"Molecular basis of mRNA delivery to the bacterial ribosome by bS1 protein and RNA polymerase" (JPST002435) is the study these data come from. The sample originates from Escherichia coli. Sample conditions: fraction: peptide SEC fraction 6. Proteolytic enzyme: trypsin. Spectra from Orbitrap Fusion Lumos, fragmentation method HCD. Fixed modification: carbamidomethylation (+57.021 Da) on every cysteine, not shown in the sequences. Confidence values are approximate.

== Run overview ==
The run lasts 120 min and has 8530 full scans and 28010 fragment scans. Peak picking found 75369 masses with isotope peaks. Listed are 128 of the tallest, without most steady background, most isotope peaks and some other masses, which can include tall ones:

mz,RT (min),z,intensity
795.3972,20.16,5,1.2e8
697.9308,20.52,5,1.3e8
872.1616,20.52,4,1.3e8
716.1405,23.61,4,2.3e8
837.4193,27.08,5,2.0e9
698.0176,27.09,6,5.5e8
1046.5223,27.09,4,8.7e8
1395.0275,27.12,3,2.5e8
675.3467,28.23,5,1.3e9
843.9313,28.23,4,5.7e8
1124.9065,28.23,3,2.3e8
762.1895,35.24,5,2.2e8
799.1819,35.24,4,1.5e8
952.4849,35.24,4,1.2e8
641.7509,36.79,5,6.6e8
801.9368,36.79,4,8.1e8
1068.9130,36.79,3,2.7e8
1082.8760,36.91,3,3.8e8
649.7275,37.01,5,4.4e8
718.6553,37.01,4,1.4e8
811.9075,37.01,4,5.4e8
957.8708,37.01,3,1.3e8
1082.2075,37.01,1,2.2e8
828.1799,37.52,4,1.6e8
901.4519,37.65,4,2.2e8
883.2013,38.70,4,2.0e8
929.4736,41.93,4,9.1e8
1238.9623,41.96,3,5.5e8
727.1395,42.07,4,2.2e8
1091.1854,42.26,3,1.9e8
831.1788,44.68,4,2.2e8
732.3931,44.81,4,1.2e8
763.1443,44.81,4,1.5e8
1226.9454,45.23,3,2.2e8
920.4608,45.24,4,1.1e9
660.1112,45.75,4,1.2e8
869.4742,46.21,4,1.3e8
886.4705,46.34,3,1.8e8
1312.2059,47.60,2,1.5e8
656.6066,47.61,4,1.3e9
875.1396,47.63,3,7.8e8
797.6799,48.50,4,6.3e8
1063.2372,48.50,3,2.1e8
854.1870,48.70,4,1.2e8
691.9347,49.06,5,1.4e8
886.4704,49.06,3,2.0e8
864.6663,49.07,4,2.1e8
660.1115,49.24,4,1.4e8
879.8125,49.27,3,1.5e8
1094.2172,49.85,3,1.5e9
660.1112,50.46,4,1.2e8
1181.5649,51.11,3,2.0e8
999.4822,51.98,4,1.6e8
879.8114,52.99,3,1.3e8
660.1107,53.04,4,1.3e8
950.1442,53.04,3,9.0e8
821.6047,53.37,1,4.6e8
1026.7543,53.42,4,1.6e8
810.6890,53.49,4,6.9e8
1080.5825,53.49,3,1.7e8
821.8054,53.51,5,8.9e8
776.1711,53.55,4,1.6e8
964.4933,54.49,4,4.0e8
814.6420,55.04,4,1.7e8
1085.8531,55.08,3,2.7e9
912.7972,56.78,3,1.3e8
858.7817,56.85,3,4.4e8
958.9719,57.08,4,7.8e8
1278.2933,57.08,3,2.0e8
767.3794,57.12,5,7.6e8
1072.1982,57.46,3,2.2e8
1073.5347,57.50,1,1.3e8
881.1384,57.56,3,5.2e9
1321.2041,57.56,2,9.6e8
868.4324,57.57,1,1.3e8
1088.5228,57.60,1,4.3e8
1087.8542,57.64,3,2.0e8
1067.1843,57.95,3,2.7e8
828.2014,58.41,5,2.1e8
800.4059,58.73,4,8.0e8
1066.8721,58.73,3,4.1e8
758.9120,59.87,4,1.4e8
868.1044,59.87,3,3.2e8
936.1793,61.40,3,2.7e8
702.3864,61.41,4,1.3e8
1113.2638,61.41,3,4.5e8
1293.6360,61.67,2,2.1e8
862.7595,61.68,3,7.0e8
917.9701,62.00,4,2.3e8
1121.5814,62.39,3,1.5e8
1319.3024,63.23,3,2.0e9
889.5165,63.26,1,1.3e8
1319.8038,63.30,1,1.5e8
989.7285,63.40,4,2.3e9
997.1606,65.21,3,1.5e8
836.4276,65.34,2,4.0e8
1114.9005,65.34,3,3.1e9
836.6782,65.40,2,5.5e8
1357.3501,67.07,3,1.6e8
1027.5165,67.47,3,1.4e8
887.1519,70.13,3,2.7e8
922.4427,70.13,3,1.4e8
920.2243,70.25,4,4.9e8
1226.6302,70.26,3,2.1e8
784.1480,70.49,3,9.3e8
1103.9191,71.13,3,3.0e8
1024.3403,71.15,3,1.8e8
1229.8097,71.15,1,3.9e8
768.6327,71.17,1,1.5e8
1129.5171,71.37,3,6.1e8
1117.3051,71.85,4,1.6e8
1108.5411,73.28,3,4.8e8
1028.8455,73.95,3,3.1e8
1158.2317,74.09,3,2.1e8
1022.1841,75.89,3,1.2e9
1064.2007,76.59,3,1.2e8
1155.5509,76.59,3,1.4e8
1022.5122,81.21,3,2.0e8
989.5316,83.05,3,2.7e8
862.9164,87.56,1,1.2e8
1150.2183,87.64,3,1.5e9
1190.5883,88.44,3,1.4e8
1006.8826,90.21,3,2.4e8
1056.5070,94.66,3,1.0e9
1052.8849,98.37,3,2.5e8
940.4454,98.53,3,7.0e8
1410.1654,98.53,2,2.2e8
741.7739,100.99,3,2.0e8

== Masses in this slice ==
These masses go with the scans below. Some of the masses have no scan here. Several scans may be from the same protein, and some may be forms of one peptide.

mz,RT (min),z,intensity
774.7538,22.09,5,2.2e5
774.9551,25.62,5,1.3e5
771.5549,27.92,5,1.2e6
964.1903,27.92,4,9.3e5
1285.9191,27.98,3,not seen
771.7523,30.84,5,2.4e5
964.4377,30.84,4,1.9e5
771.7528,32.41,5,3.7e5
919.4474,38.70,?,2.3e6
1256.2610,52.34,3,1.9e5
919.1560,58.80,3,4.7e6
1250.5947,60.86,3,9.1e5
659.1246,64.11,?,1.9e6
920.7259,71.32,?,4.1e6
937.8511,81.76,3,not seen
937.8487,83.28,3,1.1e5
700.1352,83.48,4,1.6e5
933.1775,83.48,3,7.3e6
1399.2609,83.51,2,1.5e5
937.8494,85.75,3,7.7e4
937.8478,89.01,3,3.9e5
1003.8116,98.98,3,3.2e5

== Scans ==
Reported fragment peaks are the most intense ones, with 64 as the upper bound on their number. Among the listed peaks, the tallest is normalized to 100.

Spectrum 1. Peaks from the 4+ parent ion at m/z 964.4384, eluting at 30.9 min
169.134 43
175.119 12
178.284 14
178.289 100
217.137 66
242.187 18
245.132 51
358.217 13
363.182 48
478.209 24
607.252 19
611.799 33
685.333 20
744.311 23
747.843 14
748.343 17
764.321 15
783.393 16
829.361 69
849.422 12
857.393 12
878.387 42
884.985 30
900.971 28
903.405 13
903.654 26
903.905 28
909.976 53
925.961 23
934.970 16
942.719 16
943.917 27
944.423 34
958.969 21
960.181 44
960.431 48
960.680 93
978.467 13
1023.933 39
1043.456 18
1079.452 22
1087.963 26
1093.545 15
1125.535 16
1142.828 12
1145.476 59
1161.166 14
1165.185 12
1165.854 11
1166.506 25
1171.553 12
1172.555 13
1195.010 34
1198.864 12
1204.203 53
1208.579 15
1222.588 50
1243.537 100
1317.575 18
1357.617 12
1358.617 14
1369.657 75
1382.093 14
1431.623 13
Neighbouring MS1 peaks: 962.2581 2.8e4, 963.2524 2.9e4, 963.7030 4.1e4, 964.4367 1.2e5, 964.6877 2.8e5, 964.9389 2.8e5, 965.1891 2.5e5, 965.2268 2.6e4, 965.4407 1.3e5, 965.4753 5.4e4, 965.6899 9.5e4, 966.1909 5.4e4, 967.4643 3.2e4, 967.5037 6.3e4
Fragment annotation: 175.119 (y1 +R), 363.182 (y3 +GM), 478.209 (y4 +N(+0.98)), 607.252 (y5 +E), 744.311 (y6 +H), 857.393 (y7 +L), 944.423 (y8 +S), 1171.553 (y10 +NL), 1357.617 (y12 +AD), 747.843 (y13^2+ +H), 943.917 (y16^2+ +MNF), 1023.933 (y17^2+ +C), 1087.963 (y18^2+ +Q), 1145.476 (y19^2+ +D), 1195.010 (y20^2+ +V), 1243.537 (y21^2+ +P), 829.361 (y21^3+), 1142.828 (y29^3+), 1166.506 (y30^3+ +A), 1204.203 (y31^3+ +L), 903.405 (y31^4+), 245.132 (b2 +LM), 358.217 (b3 +L), 1093.545 (b10), 1222.588 (b11 +E), 611.799 (b11^2+), 1369.657 (b12 +F), 685.333 (b12^2+), 783.393 (b14^2+ +PV), 1079.452 (y18-NH3^2+), 217.137 (a2), 960.181 (prec-NH3^4+), 748.343 (y13^2+ isotope), 903.654 (y31^4+ isotope), 903.905 (y31^4+ 2nd isotope), 960.431 (prec-NH3^4+ isotope), 960.680 (prec-NH3^4+ 2nd isotope), 1172.555 (y10 isotope), 1358.617 (y12 isotope)
Proposed sequence: LMLANGQHEVEFPVDQCMNFHADNLSLHEN(+0.98)GMR
Probability correct: 0.99

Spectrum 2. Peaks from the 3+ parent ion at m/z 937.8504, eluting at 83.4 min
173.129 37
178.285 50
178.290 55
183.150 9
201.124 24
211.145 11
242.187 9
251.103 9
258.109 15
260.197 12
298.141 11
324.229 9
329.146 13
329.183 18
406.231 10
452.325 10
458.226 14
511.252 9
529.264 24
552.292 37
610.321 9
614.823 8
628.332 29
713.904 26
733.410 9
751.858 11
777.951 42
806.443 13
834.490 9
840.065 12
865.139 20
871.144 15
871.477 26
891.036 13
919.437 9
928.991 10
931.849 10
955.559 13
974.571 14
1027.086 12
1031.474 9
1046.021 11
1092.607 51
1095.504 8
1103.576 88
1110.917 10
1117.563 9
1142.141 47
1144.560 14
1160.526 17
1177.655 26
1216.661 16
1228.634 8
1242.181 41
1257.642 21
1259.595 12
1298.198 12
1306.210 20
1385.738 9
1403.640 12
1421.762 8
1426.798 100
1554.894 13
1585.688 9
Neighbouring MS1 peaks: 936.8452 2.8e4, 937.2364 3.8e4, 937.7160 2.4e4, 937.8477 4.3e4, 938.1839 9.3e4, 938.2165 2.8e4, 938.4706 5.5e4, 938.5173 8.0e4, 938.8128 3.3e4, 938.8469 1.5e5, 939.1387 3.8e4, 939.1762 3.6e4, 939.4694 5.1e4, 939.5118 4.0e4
Fragment annotation: 406.231 (y4), 806.443 (y7 +WLT), 1103.576 (y10 +PAE), 552.292 (y10^2+), 1216.661 (y11 +L), 1426.798 (y13 +PI), 713.904 (y13^2+), 1554.894 (y14 +K), 777.951 (y14^2+), 834.490 (y15^2+ +I), 891.036 (y16^2+ +I), 955.559 (y17^2+ +E), 1027.086 (y18^2+ +E(+14.02)), 1092.607 (y19^2+ +M), 1142.141 (y20^2+ +V), 1177.655 (y21^2+ +A), 1242.181 (y22^2+ +E), 1306.210 (y23^2+ +Q), 871.144 (y23^3+), 201.124 (b2 +SL), 329.183 (b3 +Q), 458.226 (b4 +E), 529.264 (b5 +A), 628.332 (b6 +V), 1031.474 (b9 +ME(+14.02)E), 1144.560 (b10 +I), 1257.642 (b11 +I), 1385.738 (b12 +K), 511.252 (b5-H2O), 610.321 (b6-H2O), 173.129 (a2), 931.849 (prec-H2O^3+), 183.150 (int. PI-CO), 211.145 (int. PI), 242.187 (int. IK), 258.109 (int. QE), 298.141 (int. PAE), 324.229 (int. PIL), 329.146 (int. QEA), 452.325 (int. IIKP), 871.477 (y23^3+ isotope)
Proposed sequence: SLQEAVME(+14.02)EIIKPILPAEWLTSATK
Probability correct: 0.80
Lower-ranked matches: SLQEAVMEE(+14.02)IIKPILPAEWLTSATK, 0.10
Localization is not certain.

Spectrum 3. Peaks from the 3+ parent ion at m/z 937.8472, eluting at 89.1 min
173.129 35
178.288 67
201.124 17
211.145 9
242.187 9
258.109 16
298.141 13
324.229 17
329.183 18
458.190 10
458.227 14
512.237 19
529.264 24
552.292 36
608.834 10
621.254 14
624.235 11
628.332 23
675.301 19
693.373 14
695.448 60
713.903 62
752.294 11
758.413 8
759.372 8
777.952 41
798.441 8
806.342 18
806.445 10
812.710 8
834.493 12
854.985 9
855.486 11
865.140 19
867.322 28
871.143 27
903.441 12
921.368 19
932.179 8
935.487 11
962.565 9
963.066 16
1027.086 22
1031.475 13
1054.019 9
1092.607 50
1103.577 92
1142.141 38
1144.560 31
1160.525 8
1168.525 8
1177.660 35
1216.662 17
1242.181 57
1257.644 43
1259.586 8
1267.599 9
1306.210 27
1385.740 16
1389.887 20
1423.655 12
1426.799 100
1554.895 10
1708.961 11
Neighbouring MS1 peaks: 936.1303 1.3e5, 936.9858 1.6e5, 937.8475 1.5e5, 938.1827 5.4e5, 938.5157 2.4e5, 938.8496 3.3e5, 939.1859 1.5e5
Fragment annotation: 806.445 (y7), 935.487 (y8 +E), 1103.577 (y10 +PA), 552.292 (y10^2+), 1216.662 (y11 +L), 608.834 (y11^2+), 1426.799 (y13 +PI), 713.903 (y13^2+), 1554.895 (y14 +K), 777.952 (y14^2+), 834.493 (y15^2+ +I), 962.565 (y17^2+ +E(+14.02)I), 1027.086 (y18^2+ +E), 1092.607 (y19^2+ +M), 1142.141 (y20^2+ +V), 1177.660 (y21^2+ +A), 1242.181 (y22^2+ +E), 1306.210 (y23^2+ +Q), 871.143 (y23^3+), 201.124 (b2 +SL), 329.183 (b3 +Q), 458.227 (b4 +E), 529.264 (b5 +A), 628.332 (b6 +V), 759.372 (b7 +M), 1031.475 (b9 +EE(+14.02)), 1144.560 (b10 +I), 1257.644 (b11 +I), 1385.740 (b12 +K), 693.373 (b12^2+), 798.441 (b14^2+ +PI), 1708.961 (b15 +L), 854.985 (b15^2+), 512.237 (b5-NH3), 173.129 (a2), 932.179 (prec-NH3^3+), 211.145 (int. PI), 242.187 (int. IK), 258.109 (int. QE), 298.141 (int. PAE), 324.229 (int. PIL), 855.486 (b15^2+ isotope), 963.066 (y17^2+ isotope)
Proposed sequence: SLQEAVMEE(+14.02)IIKPILPAEWLTSATK
Probability correct: 0.80
Lower-ranked matches: SLQEAVME(+14.02)EIIKPILPAEWLTSATK, 0.10
Localization is not certain.

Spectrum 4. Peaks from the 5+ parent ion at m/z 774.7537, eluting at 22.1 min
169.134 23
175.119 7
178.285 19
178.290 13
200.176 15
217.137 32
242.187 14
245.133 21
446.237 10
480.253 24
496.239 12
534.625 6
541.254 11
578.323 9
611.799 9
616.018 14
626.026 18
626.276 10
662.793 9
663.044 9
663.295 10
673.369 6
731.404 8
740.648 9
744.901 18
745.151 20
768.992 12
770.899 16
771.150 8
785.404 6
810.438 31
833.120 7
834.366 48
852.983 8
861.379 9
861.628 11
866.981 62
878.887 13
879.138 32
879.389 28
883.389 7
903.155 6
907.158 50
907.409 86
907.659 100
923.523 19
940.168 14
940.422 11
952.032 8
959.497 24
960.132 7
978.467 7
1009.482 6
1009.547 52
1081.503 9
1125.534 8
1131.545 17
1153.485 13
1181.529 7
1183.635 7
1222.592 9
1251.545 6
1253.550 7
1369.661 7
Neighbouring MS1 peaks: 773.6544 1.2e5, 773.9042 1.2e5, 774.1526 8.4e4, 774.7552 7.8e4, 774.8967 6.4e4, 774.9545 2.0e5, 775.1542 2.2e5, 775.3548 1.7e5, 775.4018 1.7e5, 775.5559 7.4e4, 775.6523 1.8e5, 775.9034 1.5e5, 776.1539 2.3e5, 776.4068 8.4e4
Fragment annotation: 175.119 (y1 +R), 768.992 (y19^3+), 834.366 (y21^3+ +PV), 883.389 (y22^3+ +F), 245.133 (b2 +LM), 1222.592 (b11), 611.799 (b11^2+), 1369.661 (b12 +F), 217.137 (a2), 771.150 (prec-H2O^5+)
Proposed sequence: LMLANGQHEVEFPVDQCM(+15.99)NFHADNLSLHENGMR
Probability correct: 0.35
Lower-ranked matches: LMLANGQHEVEFPVDQCMNFHADNLSLHENGM(+15.99)R, 0.25
Localization is not certain.

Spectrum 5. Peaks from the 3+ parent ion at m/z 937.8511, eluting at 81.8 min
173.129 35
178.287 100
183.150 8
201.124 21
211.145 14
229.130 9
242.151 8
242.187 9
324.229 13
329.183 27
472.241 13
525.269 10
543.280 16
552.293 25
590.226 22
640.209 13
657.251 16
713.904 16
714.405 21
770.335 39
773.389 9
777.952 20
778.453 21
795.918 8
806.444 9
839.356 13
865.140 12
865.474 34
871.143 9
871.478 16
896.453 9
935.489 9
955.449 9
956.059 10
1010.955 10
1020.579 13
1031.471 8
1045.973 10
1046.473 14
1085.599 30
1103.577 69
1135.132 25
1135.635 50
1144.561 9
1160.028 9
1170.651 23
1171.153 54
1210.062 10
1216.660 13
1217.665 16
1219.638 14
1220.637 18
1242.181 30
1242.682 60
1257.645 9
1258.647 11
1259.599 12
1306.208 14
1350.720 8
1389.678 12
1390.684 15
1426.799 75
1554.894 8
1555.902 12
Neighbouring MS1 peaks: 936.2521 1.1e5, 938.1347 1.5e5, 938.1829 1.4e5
Fragment annotation: 806.444 (y7), 935.489 (y8 +E), 1103.577 (y10 +PA), 552.293 (y10^2+), 1216.660 (y11 +L), 1426.799 (y13 +PI), 713.904 (y13^2+), 1554.894 (y14 +K), 777.952 (y14^2+), 1085.599 (y19^2+), 1135.132 (y20^2+ +V), 1170.651 (y21^2+ +A), 1242.181 (y22^2+ +E(+14.02)), 1306.208 (y23^2+ +Q), 871.143 (y23^3+), 201.124 (b2 +SL), 329.183 (b3 +Q), 472.241 (b4 +E(+14.02)), 543.280 (b5 +A), 773.389 (b7 +VM), 1031.471 (b9 +EE), 1144.561 (b10 +I), 1257.645 (b11 +I), 525.269 (b5-H2O), 173.129 (a2), 183.150 (int. PI-CO), 211.145 (int. PI), 242.151 (int. LQ), 242.187 (int. IK), 324.229 (int. PIL), 714.405 (y13^2+ isotope), 778.453 (y14^2+ isotope), 871.478 (y23^3+ isotope), 1135.635 (y20^2+ isotope), 1171.153 (y21^2+ isotope), 1217.665 (y11 isotope), 1242.682 (y22^2+ isotope), 1258.647 (b11 isotope), 1555.902 (y14 isotope)
Proposed sequence: SLQE(+14.02)AVMEEIIKPILPAEWLTSATK
Probability correct: 0.90

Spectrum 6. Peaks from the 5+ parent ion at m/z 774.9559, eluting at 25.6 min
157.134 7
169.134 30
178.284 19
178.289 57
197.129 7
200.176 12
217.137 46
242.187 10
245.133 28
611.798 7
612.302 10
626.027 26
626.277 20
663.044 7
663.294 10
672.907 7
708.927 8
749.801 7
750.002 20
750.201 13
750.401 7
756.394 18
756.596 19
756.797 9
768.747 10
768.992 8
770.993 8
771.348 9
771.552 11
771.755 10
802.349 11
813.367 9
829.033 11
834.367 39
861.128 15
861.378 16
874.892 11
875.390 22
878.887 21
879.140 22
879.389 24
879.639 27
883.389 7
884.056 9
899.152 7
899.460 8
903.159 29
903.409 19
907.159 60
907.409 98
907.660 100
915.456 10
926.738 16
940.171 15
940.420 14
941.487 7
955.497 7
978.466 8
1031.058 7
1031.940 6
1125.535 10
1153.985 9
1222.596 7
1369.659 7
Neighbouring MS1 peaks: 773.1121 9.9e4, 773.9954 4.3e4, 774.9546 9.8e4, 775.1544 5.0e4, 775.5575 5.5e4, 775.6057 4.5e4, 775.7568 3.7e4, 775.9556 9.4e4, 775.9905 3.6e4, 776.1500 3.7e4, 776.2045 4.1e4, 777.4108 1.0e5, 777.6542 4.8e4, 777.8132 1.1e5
Fragment annotation: -
Proposed sequence: no confident match

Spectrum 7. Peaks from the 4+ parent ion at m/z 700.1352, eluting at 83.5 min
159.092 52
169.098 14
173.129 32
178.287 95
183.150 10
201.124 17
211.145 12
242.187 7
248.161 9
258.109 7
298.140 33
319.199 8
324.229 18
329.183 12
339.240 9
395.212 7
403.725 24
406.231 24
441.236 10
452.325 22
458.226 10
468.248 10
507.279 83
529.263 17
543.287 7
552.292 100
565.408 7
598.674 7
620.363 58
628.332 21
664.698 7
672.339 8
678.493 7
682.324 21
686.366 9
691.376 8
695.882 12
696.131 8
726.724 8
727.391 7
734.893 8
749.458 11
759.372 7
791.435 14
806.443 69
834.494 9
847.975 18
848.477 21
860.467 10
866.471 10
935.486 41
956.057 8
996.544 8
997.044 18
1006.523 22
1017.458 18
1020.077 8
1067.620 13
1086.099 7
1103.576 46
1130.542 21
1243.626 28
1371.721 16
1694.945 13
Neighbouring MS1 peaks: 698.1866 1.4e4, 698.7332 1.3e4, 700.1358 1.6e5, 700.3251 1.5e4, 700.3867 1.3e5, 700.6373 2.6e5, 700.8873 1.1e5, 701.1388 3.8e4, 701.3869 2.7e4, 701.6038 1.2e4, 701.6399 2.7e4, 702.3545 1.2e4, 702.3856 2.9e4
Against scan 5, this peptide measures about 14.02 Da lighter. The peaks in common include that scan's b2, b3, y7, y8, y10 and y10^2+. Moved by the same mass: scan 5's b4 to 458.226, b5 to 529.263, b7 to 759.372, b9 to 1017.458, b10 to 1130.542.
Fragment annotation: 248.161 (y2 +TK), 319.199 (y3 +A), 406.231 (y4 +S), 507.279 (y5 +T), 620.363 (y6 +L), 806.443 (y7 +W), 403.725 (y7^2+), 935.486 (y8 +E), 468.248 (y8^2+), 1006.523 (y9 +A), 1103.576 (y10 +P), 552.292 (y10^2+), 834.494 (y15^2+), 1020.077 (y18^2+ +EEI), 866.471 (y23^3+), 201.124 (b2 +SL), 329.183 (b3 +Q), 458.226 (b4 +E), 529.263 (b5 +A), 628.332 (b6 +V), 759.372 (b7 +M), 1017.458 (b9 +EE), 1130.542 (b10 +I), 1243.626 (b11 +I), 1371.721 (b12 +K), 686.366 (b12^2+), 734.893 (b13^2+ +P), 791.435 (b14^2+ +I), 1694.945 (b15 +L), 847.975 (b15^2+), 996.544 (b18^2+ +PAE), 395.212 (y7-NH3^2+), 543.287 (y10-H2O^2+), 173.129 (a2), 695.882 (prec-NH3^4+), 169.098 (int. PA), 183.150 (int. PI-CO), 211.145 (int. PI), 242.187 (int. IK), 258.109 (int. QE), 298.140 (int. PAE), 324.229 (int. PIL), 339.240 (int. IKP), 452.325 (int. IIKP), 159.092 (Imm-W), 696.131 (prec-NH3^4+ isotope), 848.477 (b15^2+ isotope), 997.044 (b18^2+ isotope)
Proposed sequence: SLQEAVMEEIIKPILPAEWLTSATK
Probability correct: 0.99

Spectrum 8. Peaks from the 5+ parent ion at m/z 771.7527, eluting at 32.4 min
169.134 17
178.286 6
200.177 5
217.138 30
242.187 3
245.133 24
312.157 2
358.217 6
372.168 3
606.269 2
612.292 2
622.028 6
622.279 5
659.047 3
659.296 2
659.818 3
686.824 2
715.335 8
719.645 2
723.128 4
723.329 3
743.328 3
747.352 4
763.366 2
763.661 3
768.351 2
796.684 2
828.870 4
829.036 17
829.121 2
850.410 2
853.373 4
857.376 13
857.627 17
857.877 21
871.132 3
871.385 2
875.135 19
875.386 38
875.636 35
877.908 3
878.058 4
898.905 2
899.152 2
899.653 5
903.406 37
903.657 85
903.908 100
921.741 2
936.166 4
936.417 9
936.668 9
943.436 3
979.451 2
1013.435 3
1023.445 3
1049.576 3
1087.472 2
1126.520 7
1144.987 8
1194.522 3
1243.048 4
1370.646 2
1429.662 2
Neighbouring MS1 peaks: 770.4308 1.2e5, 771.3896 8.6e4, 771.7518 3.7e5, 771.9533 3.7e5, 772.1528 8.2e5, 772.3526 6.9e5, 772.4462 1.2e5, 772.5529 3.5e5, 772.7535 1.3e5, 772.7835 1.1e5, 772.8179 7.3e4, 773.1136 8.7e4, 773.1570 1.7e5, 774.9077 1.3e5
Fragment annotation: 606.269 (y5), 743.328 (y6 +H), 372.168 (y6^2+), 747.352 (y13^2+), 877.908 (y15^2+ +NF), 1023.445 (y17^2+ +CM), 1087.472 (y18^2+ +Q), 1144.987 (y19^2+ +D), 763.661 (y19^3+), 1194.522 (y20^2+ +V), 796.684 (y20^3+), 1243.048 (y21^2+ +P), 829.036 (y21^3+), 878.058 (y22^3+ +F), 245.133 (b2 +LM), 358.217 (b3 +L), 612.292 (b11^2+), 1370.646 (b12 +F), 857.376 (b22^3+), 217.138 (a2), 768.351 (prec-NH3^5+), 312.157 (int. PVD)
Proposed sequence: LMLAN(+0.98)GQHEVEFPVDQCMNFHADNLSLHENGMR
Probability correct: 0.75
Lower-ranked matches: LMLANGQ(+0.98)HEVEFPVDQCMNFHADNLSLHENGMR, 0.05
Localization is not certain.

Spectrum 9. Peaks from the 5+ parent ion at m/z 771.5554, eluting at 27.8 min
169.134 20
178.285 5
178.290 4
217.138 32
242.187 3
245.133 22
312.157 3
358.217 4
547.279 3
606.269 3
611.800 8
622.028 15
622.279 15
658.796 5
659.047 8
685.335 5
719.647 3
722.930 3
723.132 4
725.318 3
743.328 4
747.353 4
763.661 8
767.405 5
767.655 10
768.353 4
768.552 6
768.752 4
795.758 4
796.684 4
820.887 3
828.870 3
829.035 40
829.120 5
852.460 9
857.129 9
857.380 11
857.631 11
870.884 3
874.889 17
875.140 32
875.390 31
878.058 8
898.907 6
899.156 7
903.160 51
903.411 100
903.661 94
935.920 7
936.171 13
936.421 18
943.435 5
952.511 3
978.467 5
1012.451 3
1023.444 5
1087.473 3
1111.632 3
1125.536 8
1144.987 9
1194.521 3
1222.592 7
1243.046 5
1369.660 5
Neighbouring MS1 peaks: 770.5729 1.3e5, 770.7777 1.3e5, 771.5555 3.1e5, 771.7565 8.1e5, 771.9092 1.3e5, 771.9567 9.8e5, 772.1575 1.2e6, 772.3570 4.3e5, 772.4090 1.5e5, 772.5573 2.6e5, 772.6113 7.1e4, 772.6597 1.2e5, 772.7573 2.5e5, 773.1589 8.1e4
Compared with scan 1, this peptide measures about 0.98 Da lighter. The peaks in common include scan 1's b2, b3, b11, b11^2+, b12 and b12^2+. Moved by the same mass, divided by the ion's charge: that scan's y5 to 606.269, y6 to 743.328, y13^2+ to 747.353, y17^2+ to 1023.444, y18^2+ to 1087.473.
Fragment annotation: 606.269 (y5), 743.328 (y6 +H), 747.353 (y13^2+), 820.887 (y14^2+ +F), 1023.444 (y17^2+ +CMN), 1087.473 (y18^2+ +Q), 725.318 (y18^3+), 1144.987 (y19^2+ +D), 763.661 (y19^3+), 1194.521 (y20^2+ +V), 796.684 (y20^3+), 1243.046 (y21^2+ +P), 829.035 (y21^3+), 878.058 (y22^3+ +F), 245.133 (b2 +LM), 358.217 (b3 +L), 547.279 (b10^2+), 1222.592 (b11 +E), 611.800 (b11^2+), 1369.660 (b12 +F), 685.335 (b12^2+), 217.138 (a2), 312.157 (int. PVD)
Proposed sequence: LMLANGQHEVEFPVDQCMNFHADNLSLHENGMR
Probability correct: 0.90

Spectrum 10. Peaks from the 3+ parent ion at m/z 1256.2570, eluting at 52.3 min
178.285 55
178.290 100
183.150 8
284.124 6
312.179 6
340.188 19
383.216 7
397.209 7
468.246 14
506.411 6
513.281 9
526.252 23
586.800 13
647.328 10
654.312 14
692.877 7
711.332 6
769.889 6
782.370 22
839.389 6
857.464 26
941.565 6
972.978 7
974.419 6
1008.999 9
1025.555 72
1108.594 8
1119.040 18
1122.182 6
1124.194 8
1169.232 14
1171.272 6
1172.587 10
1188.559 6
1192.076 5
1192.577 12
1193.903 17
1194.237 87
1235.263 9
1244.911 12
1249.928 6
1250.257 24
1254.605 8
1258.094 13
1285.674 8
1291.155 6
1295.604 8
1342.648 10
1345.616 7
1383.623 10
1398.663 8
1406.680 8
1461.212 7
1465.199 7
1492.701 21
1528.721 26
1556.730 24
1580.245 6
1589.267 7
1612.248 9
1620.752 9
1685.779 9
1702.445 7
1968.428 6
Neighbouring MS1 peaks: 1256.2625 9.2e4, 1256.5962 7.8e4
Fragment annotation: 312.179 (y2 +HR), 383.216 (y3 +A), 647.328 (y5 +TY), 857.464 (y7 +PI), 1025.555 (y9 +PA), 513.281 (y9^2+), 1172.587 (y10 +M(+15.99)), 586.800 (y10^2+), 1285.674 (y11 +L), 692.877 (y12^2+ +V), 972.978 (y17^2+), 1192.076 (y21^2+), 1342.648 (y24^2+ +GLM), 1406.680 (y25^2+ +Q), 1492.701 (y27^2+ +GD), 1556.730 (y29^2+ +GA), 1620.752 (y30^2+ +Q), 1193.903 (y33^3+ +PLE), 284.124 (b3 +ADP), 397.209 (b4 +L), 526.252 (b5 +E), 654.312 (b6 +Q), 711.332 (b7 +G), 782.370 (b8 +A), 839.389 (b9 +G), 1383.623 (b14), 1108.594 (y10-CH4SO), 1612.248 (y30-NH3^2+), 1249.928 (prec-H2O^3+), 1250.257 (prec-NH3^3+), 340.188 (int. PLE), 468.246 (int. PLEQ), 1192.577 (y21^2+ isotope), 1194.237 (y33^3+ isotope)
Proposed sequence: ADPLEQGAGDQGLMFGYATNETDVLM(+15.99)PAPITYAHR isolated at M+1
Probability correct: 0.90

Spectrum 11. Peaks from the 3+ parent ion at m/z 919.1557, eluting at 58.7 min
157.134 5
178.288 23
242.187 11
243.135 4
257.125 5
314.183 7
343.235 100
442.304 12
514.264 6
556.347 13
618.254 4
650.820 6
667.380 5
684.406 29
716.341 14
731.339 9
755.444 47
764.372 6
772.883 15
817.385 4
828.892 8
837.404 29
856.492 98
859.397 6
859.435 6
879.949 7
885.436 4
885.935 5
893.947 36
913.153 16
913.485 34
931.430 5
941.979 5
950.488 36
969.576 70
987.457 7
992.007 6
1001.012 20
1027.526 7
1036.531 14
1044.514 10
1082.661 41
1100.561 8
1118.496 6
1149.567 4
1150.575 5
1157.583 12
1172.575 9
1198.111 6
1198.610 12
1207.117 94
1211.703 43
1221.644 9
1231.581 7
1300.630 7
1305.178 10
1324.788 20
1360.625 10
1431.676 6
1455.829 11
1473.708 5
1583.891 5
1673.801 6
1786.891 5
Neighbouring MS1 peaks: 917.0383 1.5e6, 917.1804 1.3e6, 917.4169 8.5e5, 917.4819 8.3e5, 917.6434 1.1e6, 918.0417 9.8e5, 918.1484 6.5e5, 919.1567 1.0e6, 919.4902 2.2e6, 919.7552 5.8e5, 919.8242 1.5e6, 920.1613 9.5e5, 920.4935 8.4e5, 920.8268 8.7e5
Fragment annotation: 343.235 (y3 +PVK), 442.304 (y4 +V), 556.347 (y5 +N), 684.406 (y6 +Q), 755.444 (y7 +A), 856.492 (y8 +T), 969.576 (y9 +L), 1082.661 (y10 +I), 1211.703 (y11 +E), 1324.788 (y12 +L), 1455.829 (y13 +M), 1583.891 (y14 +Q), 1221.644 (y22^2+), 314.183 (b3 +GQK), 817.385 (b8), 931.430 (b9 +N), 1044.514 (b10 +I), 1172.575 (b11 +Q), 1300.630 (b12 +Q), 650.820 (b12^2+), 1431.676 (b13 +M), 716.341 (b13^2+), 772.883 (b14^2+ +L), 1673.801 (b15 +E), 837.404 (b15^2+), 1786.891 (b16 +I), 893.947 (b16^2+), 950.488 (b17^2+ +L), 1001.012 (b18^2+ +T), 1036.531 (b19^2+ +A), 1100.561 (b20^2+ +Q), 1157.583 (b21^2+ +N), 1207.117 (b22^2+ +V), 1305.178 (b24^2+ +PV), 667.380 (y6-NH3), 764.372 (b14-NH3^2+), 828.892 (b15-NH3^2+), 885.436 (b16-NH3^2+), 941.979 (b17-NH3^2+), 992.007 (b18-H2O^2+), 1027.526 (b19-H2O^2+), 1198.111 (b22-H2O^2+), 1198.610 (b22-NH3^2+), 913.153 (prec-H2O^3+), 913.485 (prec-NH3^3+), 243.135 (int. LE), 257.125 (int. QQ), 618.254 (int. PGEGYN), 885.935 (b16-NH3^2+ isotope)
Proposed sequence: GQKPGEGYNIQQMLEILTAQNVPVK
Probability correct: 0.99

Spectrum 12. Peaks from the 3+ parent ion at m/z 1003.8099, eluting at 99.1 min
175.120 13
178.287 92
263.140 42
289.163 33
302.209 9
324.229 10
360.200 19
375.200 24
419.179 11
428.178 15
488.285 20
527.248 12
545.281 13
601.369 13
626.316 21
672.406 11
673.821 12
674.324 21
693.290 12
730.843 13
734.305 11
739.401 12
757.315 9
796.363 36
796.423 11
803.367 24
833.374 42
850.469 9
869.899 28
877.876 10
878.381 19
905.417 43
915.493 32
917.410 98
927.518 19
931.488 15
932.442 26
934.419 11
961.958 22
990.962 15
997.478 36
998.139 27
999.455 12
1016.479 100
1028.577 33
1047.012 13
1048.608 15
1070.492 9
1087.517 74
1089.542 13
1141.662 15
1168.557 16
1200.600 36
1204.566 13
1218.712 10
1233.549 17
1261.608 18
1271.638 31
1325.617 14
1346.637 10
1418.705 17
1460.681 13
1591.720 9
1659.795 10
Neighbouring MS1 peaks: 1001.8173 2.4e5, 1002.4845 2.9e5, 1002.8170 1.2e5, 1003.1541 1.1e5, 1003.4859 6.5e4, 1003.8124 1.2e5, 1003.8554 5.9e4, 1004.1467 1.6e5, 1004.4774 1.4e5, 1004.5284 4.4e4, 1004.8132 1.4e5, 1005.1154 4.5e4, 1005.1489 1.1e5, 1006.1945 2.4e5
Fragment annotation: 175.120 (y1 +R), 289.163 (y3 +GG), 360.200 (y4 +A), 545.281 (y6 +NA), 674.324 (y7 +E), 803.367 (y8 +E), 917.410 (y9 +N), 1016.479 (y10 +V), 1087.517 (y11 +A), 1200.600 (y12 +L), 1271.638 (y13 +A), 1418.705 (y14 +F), 419.179 (b4), 734.305 (b7 +PM(+15.99)A), 833.374 (b8 +V), 932.442 (b9 +V), 1233.549 (b11 +DW), 1346.637 (b12 +I), 1460.681 (b13 +N), 1591.720 (b14 +M), 999.455 (y10-NH3), 1070.492 (y11-NH3), 998.139 (prec-NH3^3+)
Proposed sequence: TTTDPM(+15.99)AVVDWINMFALAVNEENAAGGR
Probability correct: 0.99

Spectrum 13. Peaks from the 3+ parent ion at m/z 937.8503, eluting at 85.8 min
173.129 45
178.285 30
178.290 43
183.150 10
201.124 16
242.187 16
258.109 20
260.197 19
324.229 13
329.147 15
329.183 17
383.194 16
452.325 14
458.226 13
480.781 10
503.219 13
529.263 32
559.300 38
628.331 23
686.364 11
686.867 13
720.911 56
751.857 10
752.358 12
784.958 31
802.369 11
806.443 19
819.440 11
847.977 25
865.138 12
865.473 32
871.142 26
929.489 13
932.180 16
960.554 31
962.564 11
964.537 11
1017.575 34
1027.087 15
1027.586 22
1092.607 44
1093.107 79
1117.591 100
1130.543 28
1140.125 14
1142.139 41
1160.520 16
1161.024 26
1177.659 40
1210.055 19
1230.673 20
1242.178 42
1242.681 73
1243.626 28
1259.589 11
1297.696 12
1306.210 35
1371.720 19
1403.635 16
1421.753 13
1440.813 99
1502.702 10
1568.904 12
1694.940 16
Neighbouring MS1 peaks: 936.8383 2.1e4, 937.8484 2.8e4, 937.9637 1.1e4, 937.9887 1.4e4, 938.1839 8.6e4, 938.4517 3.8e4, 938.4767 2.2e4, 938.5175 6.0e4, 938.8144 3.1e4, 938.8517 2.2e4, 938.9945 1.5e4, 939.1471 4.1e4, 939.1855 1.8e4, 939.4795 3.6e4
Same precursor as scan 5, but 4 min later. A modification may sit on another residue here, which would move the fragments between the two sites. Shared peaks include scan 5's b2, b3, y7, y22^2+, y23^2+ and y23^3+.
Fragment annotation: 806.443 (y7), 1117.591 (y10 +PAE(+14.02)), 559.300 (y10^2+), 1230.673 (y11 +L), 1440.813 (y13 +PI), 720.911 (y13^2+), 1568.904 (y14 +K), 784.958 (y14^2+), 962.564 (y17^2+ +EII), 1027.087 (y18^2+ +E), 1092.607 (y19^2+ +M), 1142.139 (y20^2+ +V), 1177.659 (y21^2+ +A), 1242.178 (y22^2+ +E), 1306.210 (y23^2+ +Q), 871.142 (y23^3+), 201.124 (b2 +SL), 329.183 (b3 +Q), 458.226 (b4 +E), 529.263 (b5 +A), 628.331 (b6 +V), 1130.543 (b10), 1243.626 (b11 +I), 1371.720 (b12 +K), 686.364 (b12^2+), 1694.940 (b15 +PIL), 847.977 (b15^2+), 1297.696 (y23-NH3^2+), 173.129 (a2), 932.180 (prec-NH3^3+), 242.187 (int. IK), 258.109 (int. QE), 324.229 (int. PIL), 329.147 (int. QEA), 452.325 (int. IIKP), 503.219 (int. MEEI), 686.867 (b12^2+ isotope), 1027.586 (y18^2+ isotope), 1093.107 (y19^2+ isotope), 1242.681 (y22^2+ isotope)
Proposed sequence: SLQEAVMEEIIKPILPAE(+14.02)WLTSATK
Probability correct: 0.85

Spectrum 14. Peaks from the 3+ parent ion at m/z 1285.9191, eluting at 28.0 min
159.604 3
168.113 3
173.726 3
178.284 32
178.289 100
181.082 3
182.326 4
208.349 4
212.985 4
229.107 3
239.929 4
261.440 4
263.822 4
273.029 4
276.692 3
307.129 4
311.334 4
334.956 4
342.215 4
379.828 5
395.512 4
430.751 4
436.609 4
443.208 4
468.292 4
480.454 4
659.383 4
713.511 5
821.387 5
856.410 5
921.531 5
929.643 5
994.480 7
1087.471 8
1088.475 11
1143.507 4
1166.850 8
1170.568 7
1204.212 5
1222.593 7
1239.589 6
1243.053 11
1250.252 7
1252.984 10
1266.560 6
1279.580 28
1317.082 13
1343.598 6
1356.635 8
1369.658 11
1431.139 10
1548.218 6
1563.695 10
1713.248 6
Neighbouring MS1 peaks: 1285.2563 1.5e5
Fragment annotation: 856.410 (y7), 1170.568 (y10 +NLS), 1356.635 (y12 +AD), 1087.471 (y18^2+), 1243.053 (y21^2+ +PVD), 1563.695 (y26^2+), 1713.248 (y29^2+ +NGQ), 994.480 (b9), 1222.593 (b11 +VE), 1369.658 (b12 +F), 1279.580 (prec-NH3^3+)
Proposed sequence: LMLANGQHEVEFPVDQCMNFHADNLSLHENGMR isolated at M+2
Probability correct: 0.90

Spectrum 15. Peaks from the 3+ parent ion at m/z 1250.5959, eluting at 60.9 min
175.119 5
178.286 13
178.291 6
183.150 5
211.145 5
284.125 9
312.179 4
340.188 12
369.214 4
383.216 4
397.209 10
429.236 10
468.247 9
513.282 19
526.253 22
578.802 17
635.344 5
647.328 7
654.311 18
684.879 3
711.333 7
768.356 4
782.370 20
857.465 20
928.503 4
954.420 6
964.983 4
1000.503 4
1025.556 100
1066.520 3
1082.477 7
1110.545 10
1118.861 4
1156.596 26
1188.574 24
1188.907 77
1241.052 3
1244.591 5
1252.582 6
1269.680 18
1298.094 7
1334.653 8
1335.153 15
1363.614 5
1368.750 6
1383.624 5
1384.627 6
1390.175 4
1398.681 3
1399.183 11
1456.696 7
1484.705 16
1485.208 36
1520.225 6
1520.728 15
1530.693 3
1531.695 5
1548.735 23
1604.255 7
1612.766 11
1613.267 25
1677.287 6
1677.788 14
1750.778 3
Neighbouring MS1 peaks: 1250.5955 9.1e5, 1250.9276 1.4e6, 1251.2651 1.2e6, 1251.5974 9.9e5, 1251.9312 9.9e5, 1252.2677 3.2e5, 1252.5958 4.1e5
Fragment annotation: 175.119 (y1 +R), 312.179 (y2 +H), 383.216 (y3 +A), 647.328 (y5 +TY), 857.465 (y7 +PI), 429.236 (y7^2+), 928.503 (y8 +A), 1025.556 (y9 +P), 513.282 (y9^2+), 1156.596 (y10 +M), 578.802 (y10^2+), 1269.680 (y11 +L), 635.344 (y11^2+), 1368.750 (y12 +V), 684.879 (y12^2+), 964.983 (y17^2+), 1000.503 (y18^2+ +A), 1110.545 (y20^2+ +GY), 1334.653 (y24^2+), 1398.681 (y25^2+ +Q), 1484.705 (y27^2+ +GD), 1520.225 (y28^2+ +A), 1548.735 (y29^2+ +G), 1612.766 (y30^2+ +Q), 1677.287 (y31^2+ +E), 1188.574 (y33^3+ +PL), 284.125 (b3 +ADP), 397.209 (b4 +L), 526.253 (b5 +E), 654.311 (b6 +Q), 711.333 (b7 +G), 782.370 (b8 +A), 954.420 (b10 +GD), 1082.477 (b11 +Q), 1252.582 (b13 +GL), 1383.624 (b14 +M), 1530.693 (b15 +F), 1750.778 (b17 +GY), 1390.175 (y25-NH3^2+), 1604.255 (y30-NH3^2+), 369.214 (a4), 1244.591 (prec-H2O^3+), 183.150 (int. PL-CO), 211.145 (int. PL), 340.188 (int. PLE), 468.247 (int. PLEQ), 1188.907 (y33^3+ isotope), 1335.153 (y24^2+ isotope), 1384.627 (b14 isotope), 1399.183 (y25^2+ isotope), 1485.208 (y27^2+ isotope), 1520.728 (y28^2+ isotope), 1531.695 (b15 isotope), 1613.267 (y30^2+ isotope), 1677.788 (y31^2+ isotope)
Proposed sequence: ADPLEQGAGDQGLMFGYATNETDVLMPAPITYAHR
Probability correct: 0.99

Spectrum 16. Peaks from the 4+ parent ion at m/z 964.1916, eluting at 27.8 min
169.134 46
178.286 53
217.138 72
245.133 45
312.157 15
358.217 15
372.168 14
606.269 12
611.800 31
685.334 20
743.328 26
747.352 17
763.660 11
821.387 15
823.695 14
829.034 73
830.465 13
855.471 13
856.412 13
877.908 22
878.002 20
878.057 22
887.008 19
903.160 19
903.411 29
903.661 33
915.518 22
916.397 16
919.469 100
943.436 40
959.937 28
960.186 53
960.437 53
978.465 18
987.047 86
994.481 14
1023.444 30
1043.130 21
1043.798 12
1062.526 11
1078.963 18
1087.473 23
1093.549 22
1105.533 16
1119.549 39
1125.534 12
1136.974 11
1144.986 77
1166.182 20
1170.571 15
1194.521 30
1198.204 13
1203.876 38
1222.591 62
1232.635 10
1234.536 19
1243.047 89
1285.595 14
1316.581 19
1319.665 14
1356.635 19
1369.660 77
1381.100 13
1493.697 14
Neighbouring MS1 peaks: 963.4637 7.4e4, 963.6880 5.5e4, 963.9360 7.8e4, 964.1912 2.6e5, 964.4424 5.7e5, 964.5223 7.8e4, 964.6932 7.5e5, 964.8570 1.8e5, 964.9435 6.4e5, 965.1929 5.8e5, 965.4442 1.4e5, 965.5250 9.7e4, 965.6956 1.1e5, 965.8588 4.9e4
The same neutral mass as scan 9, at another charge and at about the same time. Recurring here: that scan's y17^2+, y18^2+, y19^2+, y19^3+, y20^2+, y21^2+, y21^3+ and y22^3+.
Fragment annotation: 606.269 (y5), 743.328 (y6 +H), 372.168 (y6^2+), 856.412 (y7 +L), 943.436 (y8 +S), 1170.571 (y10 +NL), 1285.595 (y11 +D), 1356.635 (y12 +A), 1493.697 (y13 +H), 747.352 (y13^2+), 877.908 (y15^2+ +NF), 1023.444 (y17^2+ +CM), 1087.473 (y18^2+ +Q), 1144.986 (y19^2+ +D), 763.660 (y19^3+), 1194.521 (y20^2+ +V), 1243.047 (y21^2+ +P), 829.034 (y21^3+), 1316.581 (y22^2+ +F), 878.057 (y22^3+), 1381.100 (y23^2+ +E), 1166.182 (y30^3+), 1203.876 (y31^3+ +L), 903.160 (y31^4+), 245.133 (b2 +LM), 358.217 (b3 +L), 994.481 (b9), 1093.549 (b10 +V), 1222.591 (b11 +E), 611.800 (b11^2+), 1369.660 (b12 +F), 685.334 (b12^2+), 1078.963 (y18-NH3^2+), 1234.536 (y21-NH3^2+), 217.138 (a2), 959.937 (prec-NH3^4+), 312.157 (int. PVD), 903.411 (y31^4+ isotope), 903.661 (y31^4+ 2nd isotope), 960.186 (prec-NH3^4+ isotope), 960.437 (prec-NH3^4+ 2nd isotope)
Proposed sequence: LMLANGQHEVEFPVDQCMNFHADNLSLHENGMR
Probability correct: 0.99

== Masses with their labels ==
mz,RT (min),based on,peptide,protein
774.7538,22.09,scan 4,LMLANGQHEVEFPVDQCM(+15.99)NFHADNLSLHENGMR (only a guess),"sdaB, if the peptide is right"
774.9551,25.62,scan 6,not assigned,-
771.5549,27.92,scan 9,LMLANGQHEVEFPVDQCMNFHADNLSLHENGMR,sdaB
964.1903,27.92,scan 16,LMLANGQHEVEFPVDQCMNFHADNLSLHENGMR,sdaB
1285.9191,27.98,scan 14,LMLANGQHEVEFPVDQCMNFHADNLSLHENGMR isolated at M+2,sdaB
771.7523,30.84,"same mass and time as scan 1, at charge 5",LMLANGQHEVEFPVDQCMNFHADNLSLHEN(+0.98)GMR,sdaB
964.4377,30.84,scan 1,LMLANGQHEVEFPVDQCMNFHADNLSLHEN(+0.98)GMR,sdaB
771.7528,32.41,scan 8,LMLAN(+0.98)GQHEVEFPVDQCMNFHADNLSLHENGMR (uncertain),"sdaB, if the peptide is right"
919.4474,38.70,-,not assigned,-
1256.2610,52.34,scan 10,ADPLEQGAGDQGLMFGYATNETDVLM(+15.99)PAPITYAHR isolated at M+1,metK
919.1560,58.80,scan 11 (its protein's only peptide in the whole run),GQKPGEGYNIQQMLEILTAQNVPVK,ychN (rests on one peptide)
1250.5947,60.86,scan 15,ADPLEQGAGDQGLMFGYATNETDVLMPAPITYAHR,metK
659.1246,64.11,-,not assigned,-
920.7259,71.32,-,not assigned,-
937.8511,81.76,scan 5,SLQE(+14.02)AVMEEIIKPILPAEWLTSATK,metK
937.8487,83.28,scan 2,SLQEAVME(+14.02)EIIKPILPAEWLTSATK (site uncertain),metK
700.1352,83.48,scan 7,SLQEAVMEEIIKPILPAEWLTSATK,metK
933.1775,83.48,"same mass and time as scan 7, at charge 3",SLQEAVMEEIIKPILPAEWLTSATK,metK
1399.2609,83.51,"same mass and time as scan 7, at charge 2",SLQEAVMEEIIKPILPAEWLTSATK,metK
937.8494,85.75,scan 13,SLQEAVMEEIIKPILPAE(+14.02)WLTSATK,metK
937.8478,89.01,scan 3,SLQEAVMEE(+14.02)IIKPILPAEWLTSATK (site uncertain),metK
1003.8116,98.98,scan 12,TTTDPM(+15.99)AVVDWINMFALAVNEENAAGGR,sdaB

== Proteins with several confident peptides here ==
- Scans 1, 9, 12, 14 and 16: 2 peptides of L-serine dehydratase 2 (sdaB, P30744). These scans cover residues 96-128 and 253-280 of its 455 residues. Scans 4 and 8 may belong here too.
- Scans 2, 3, 5, 7, 10, 13 and 15: 2 peptides of S-adenosylmethionine synthase (metK, P0A819). These scans cover residues 110-144 and 198-222 of its 384 residues.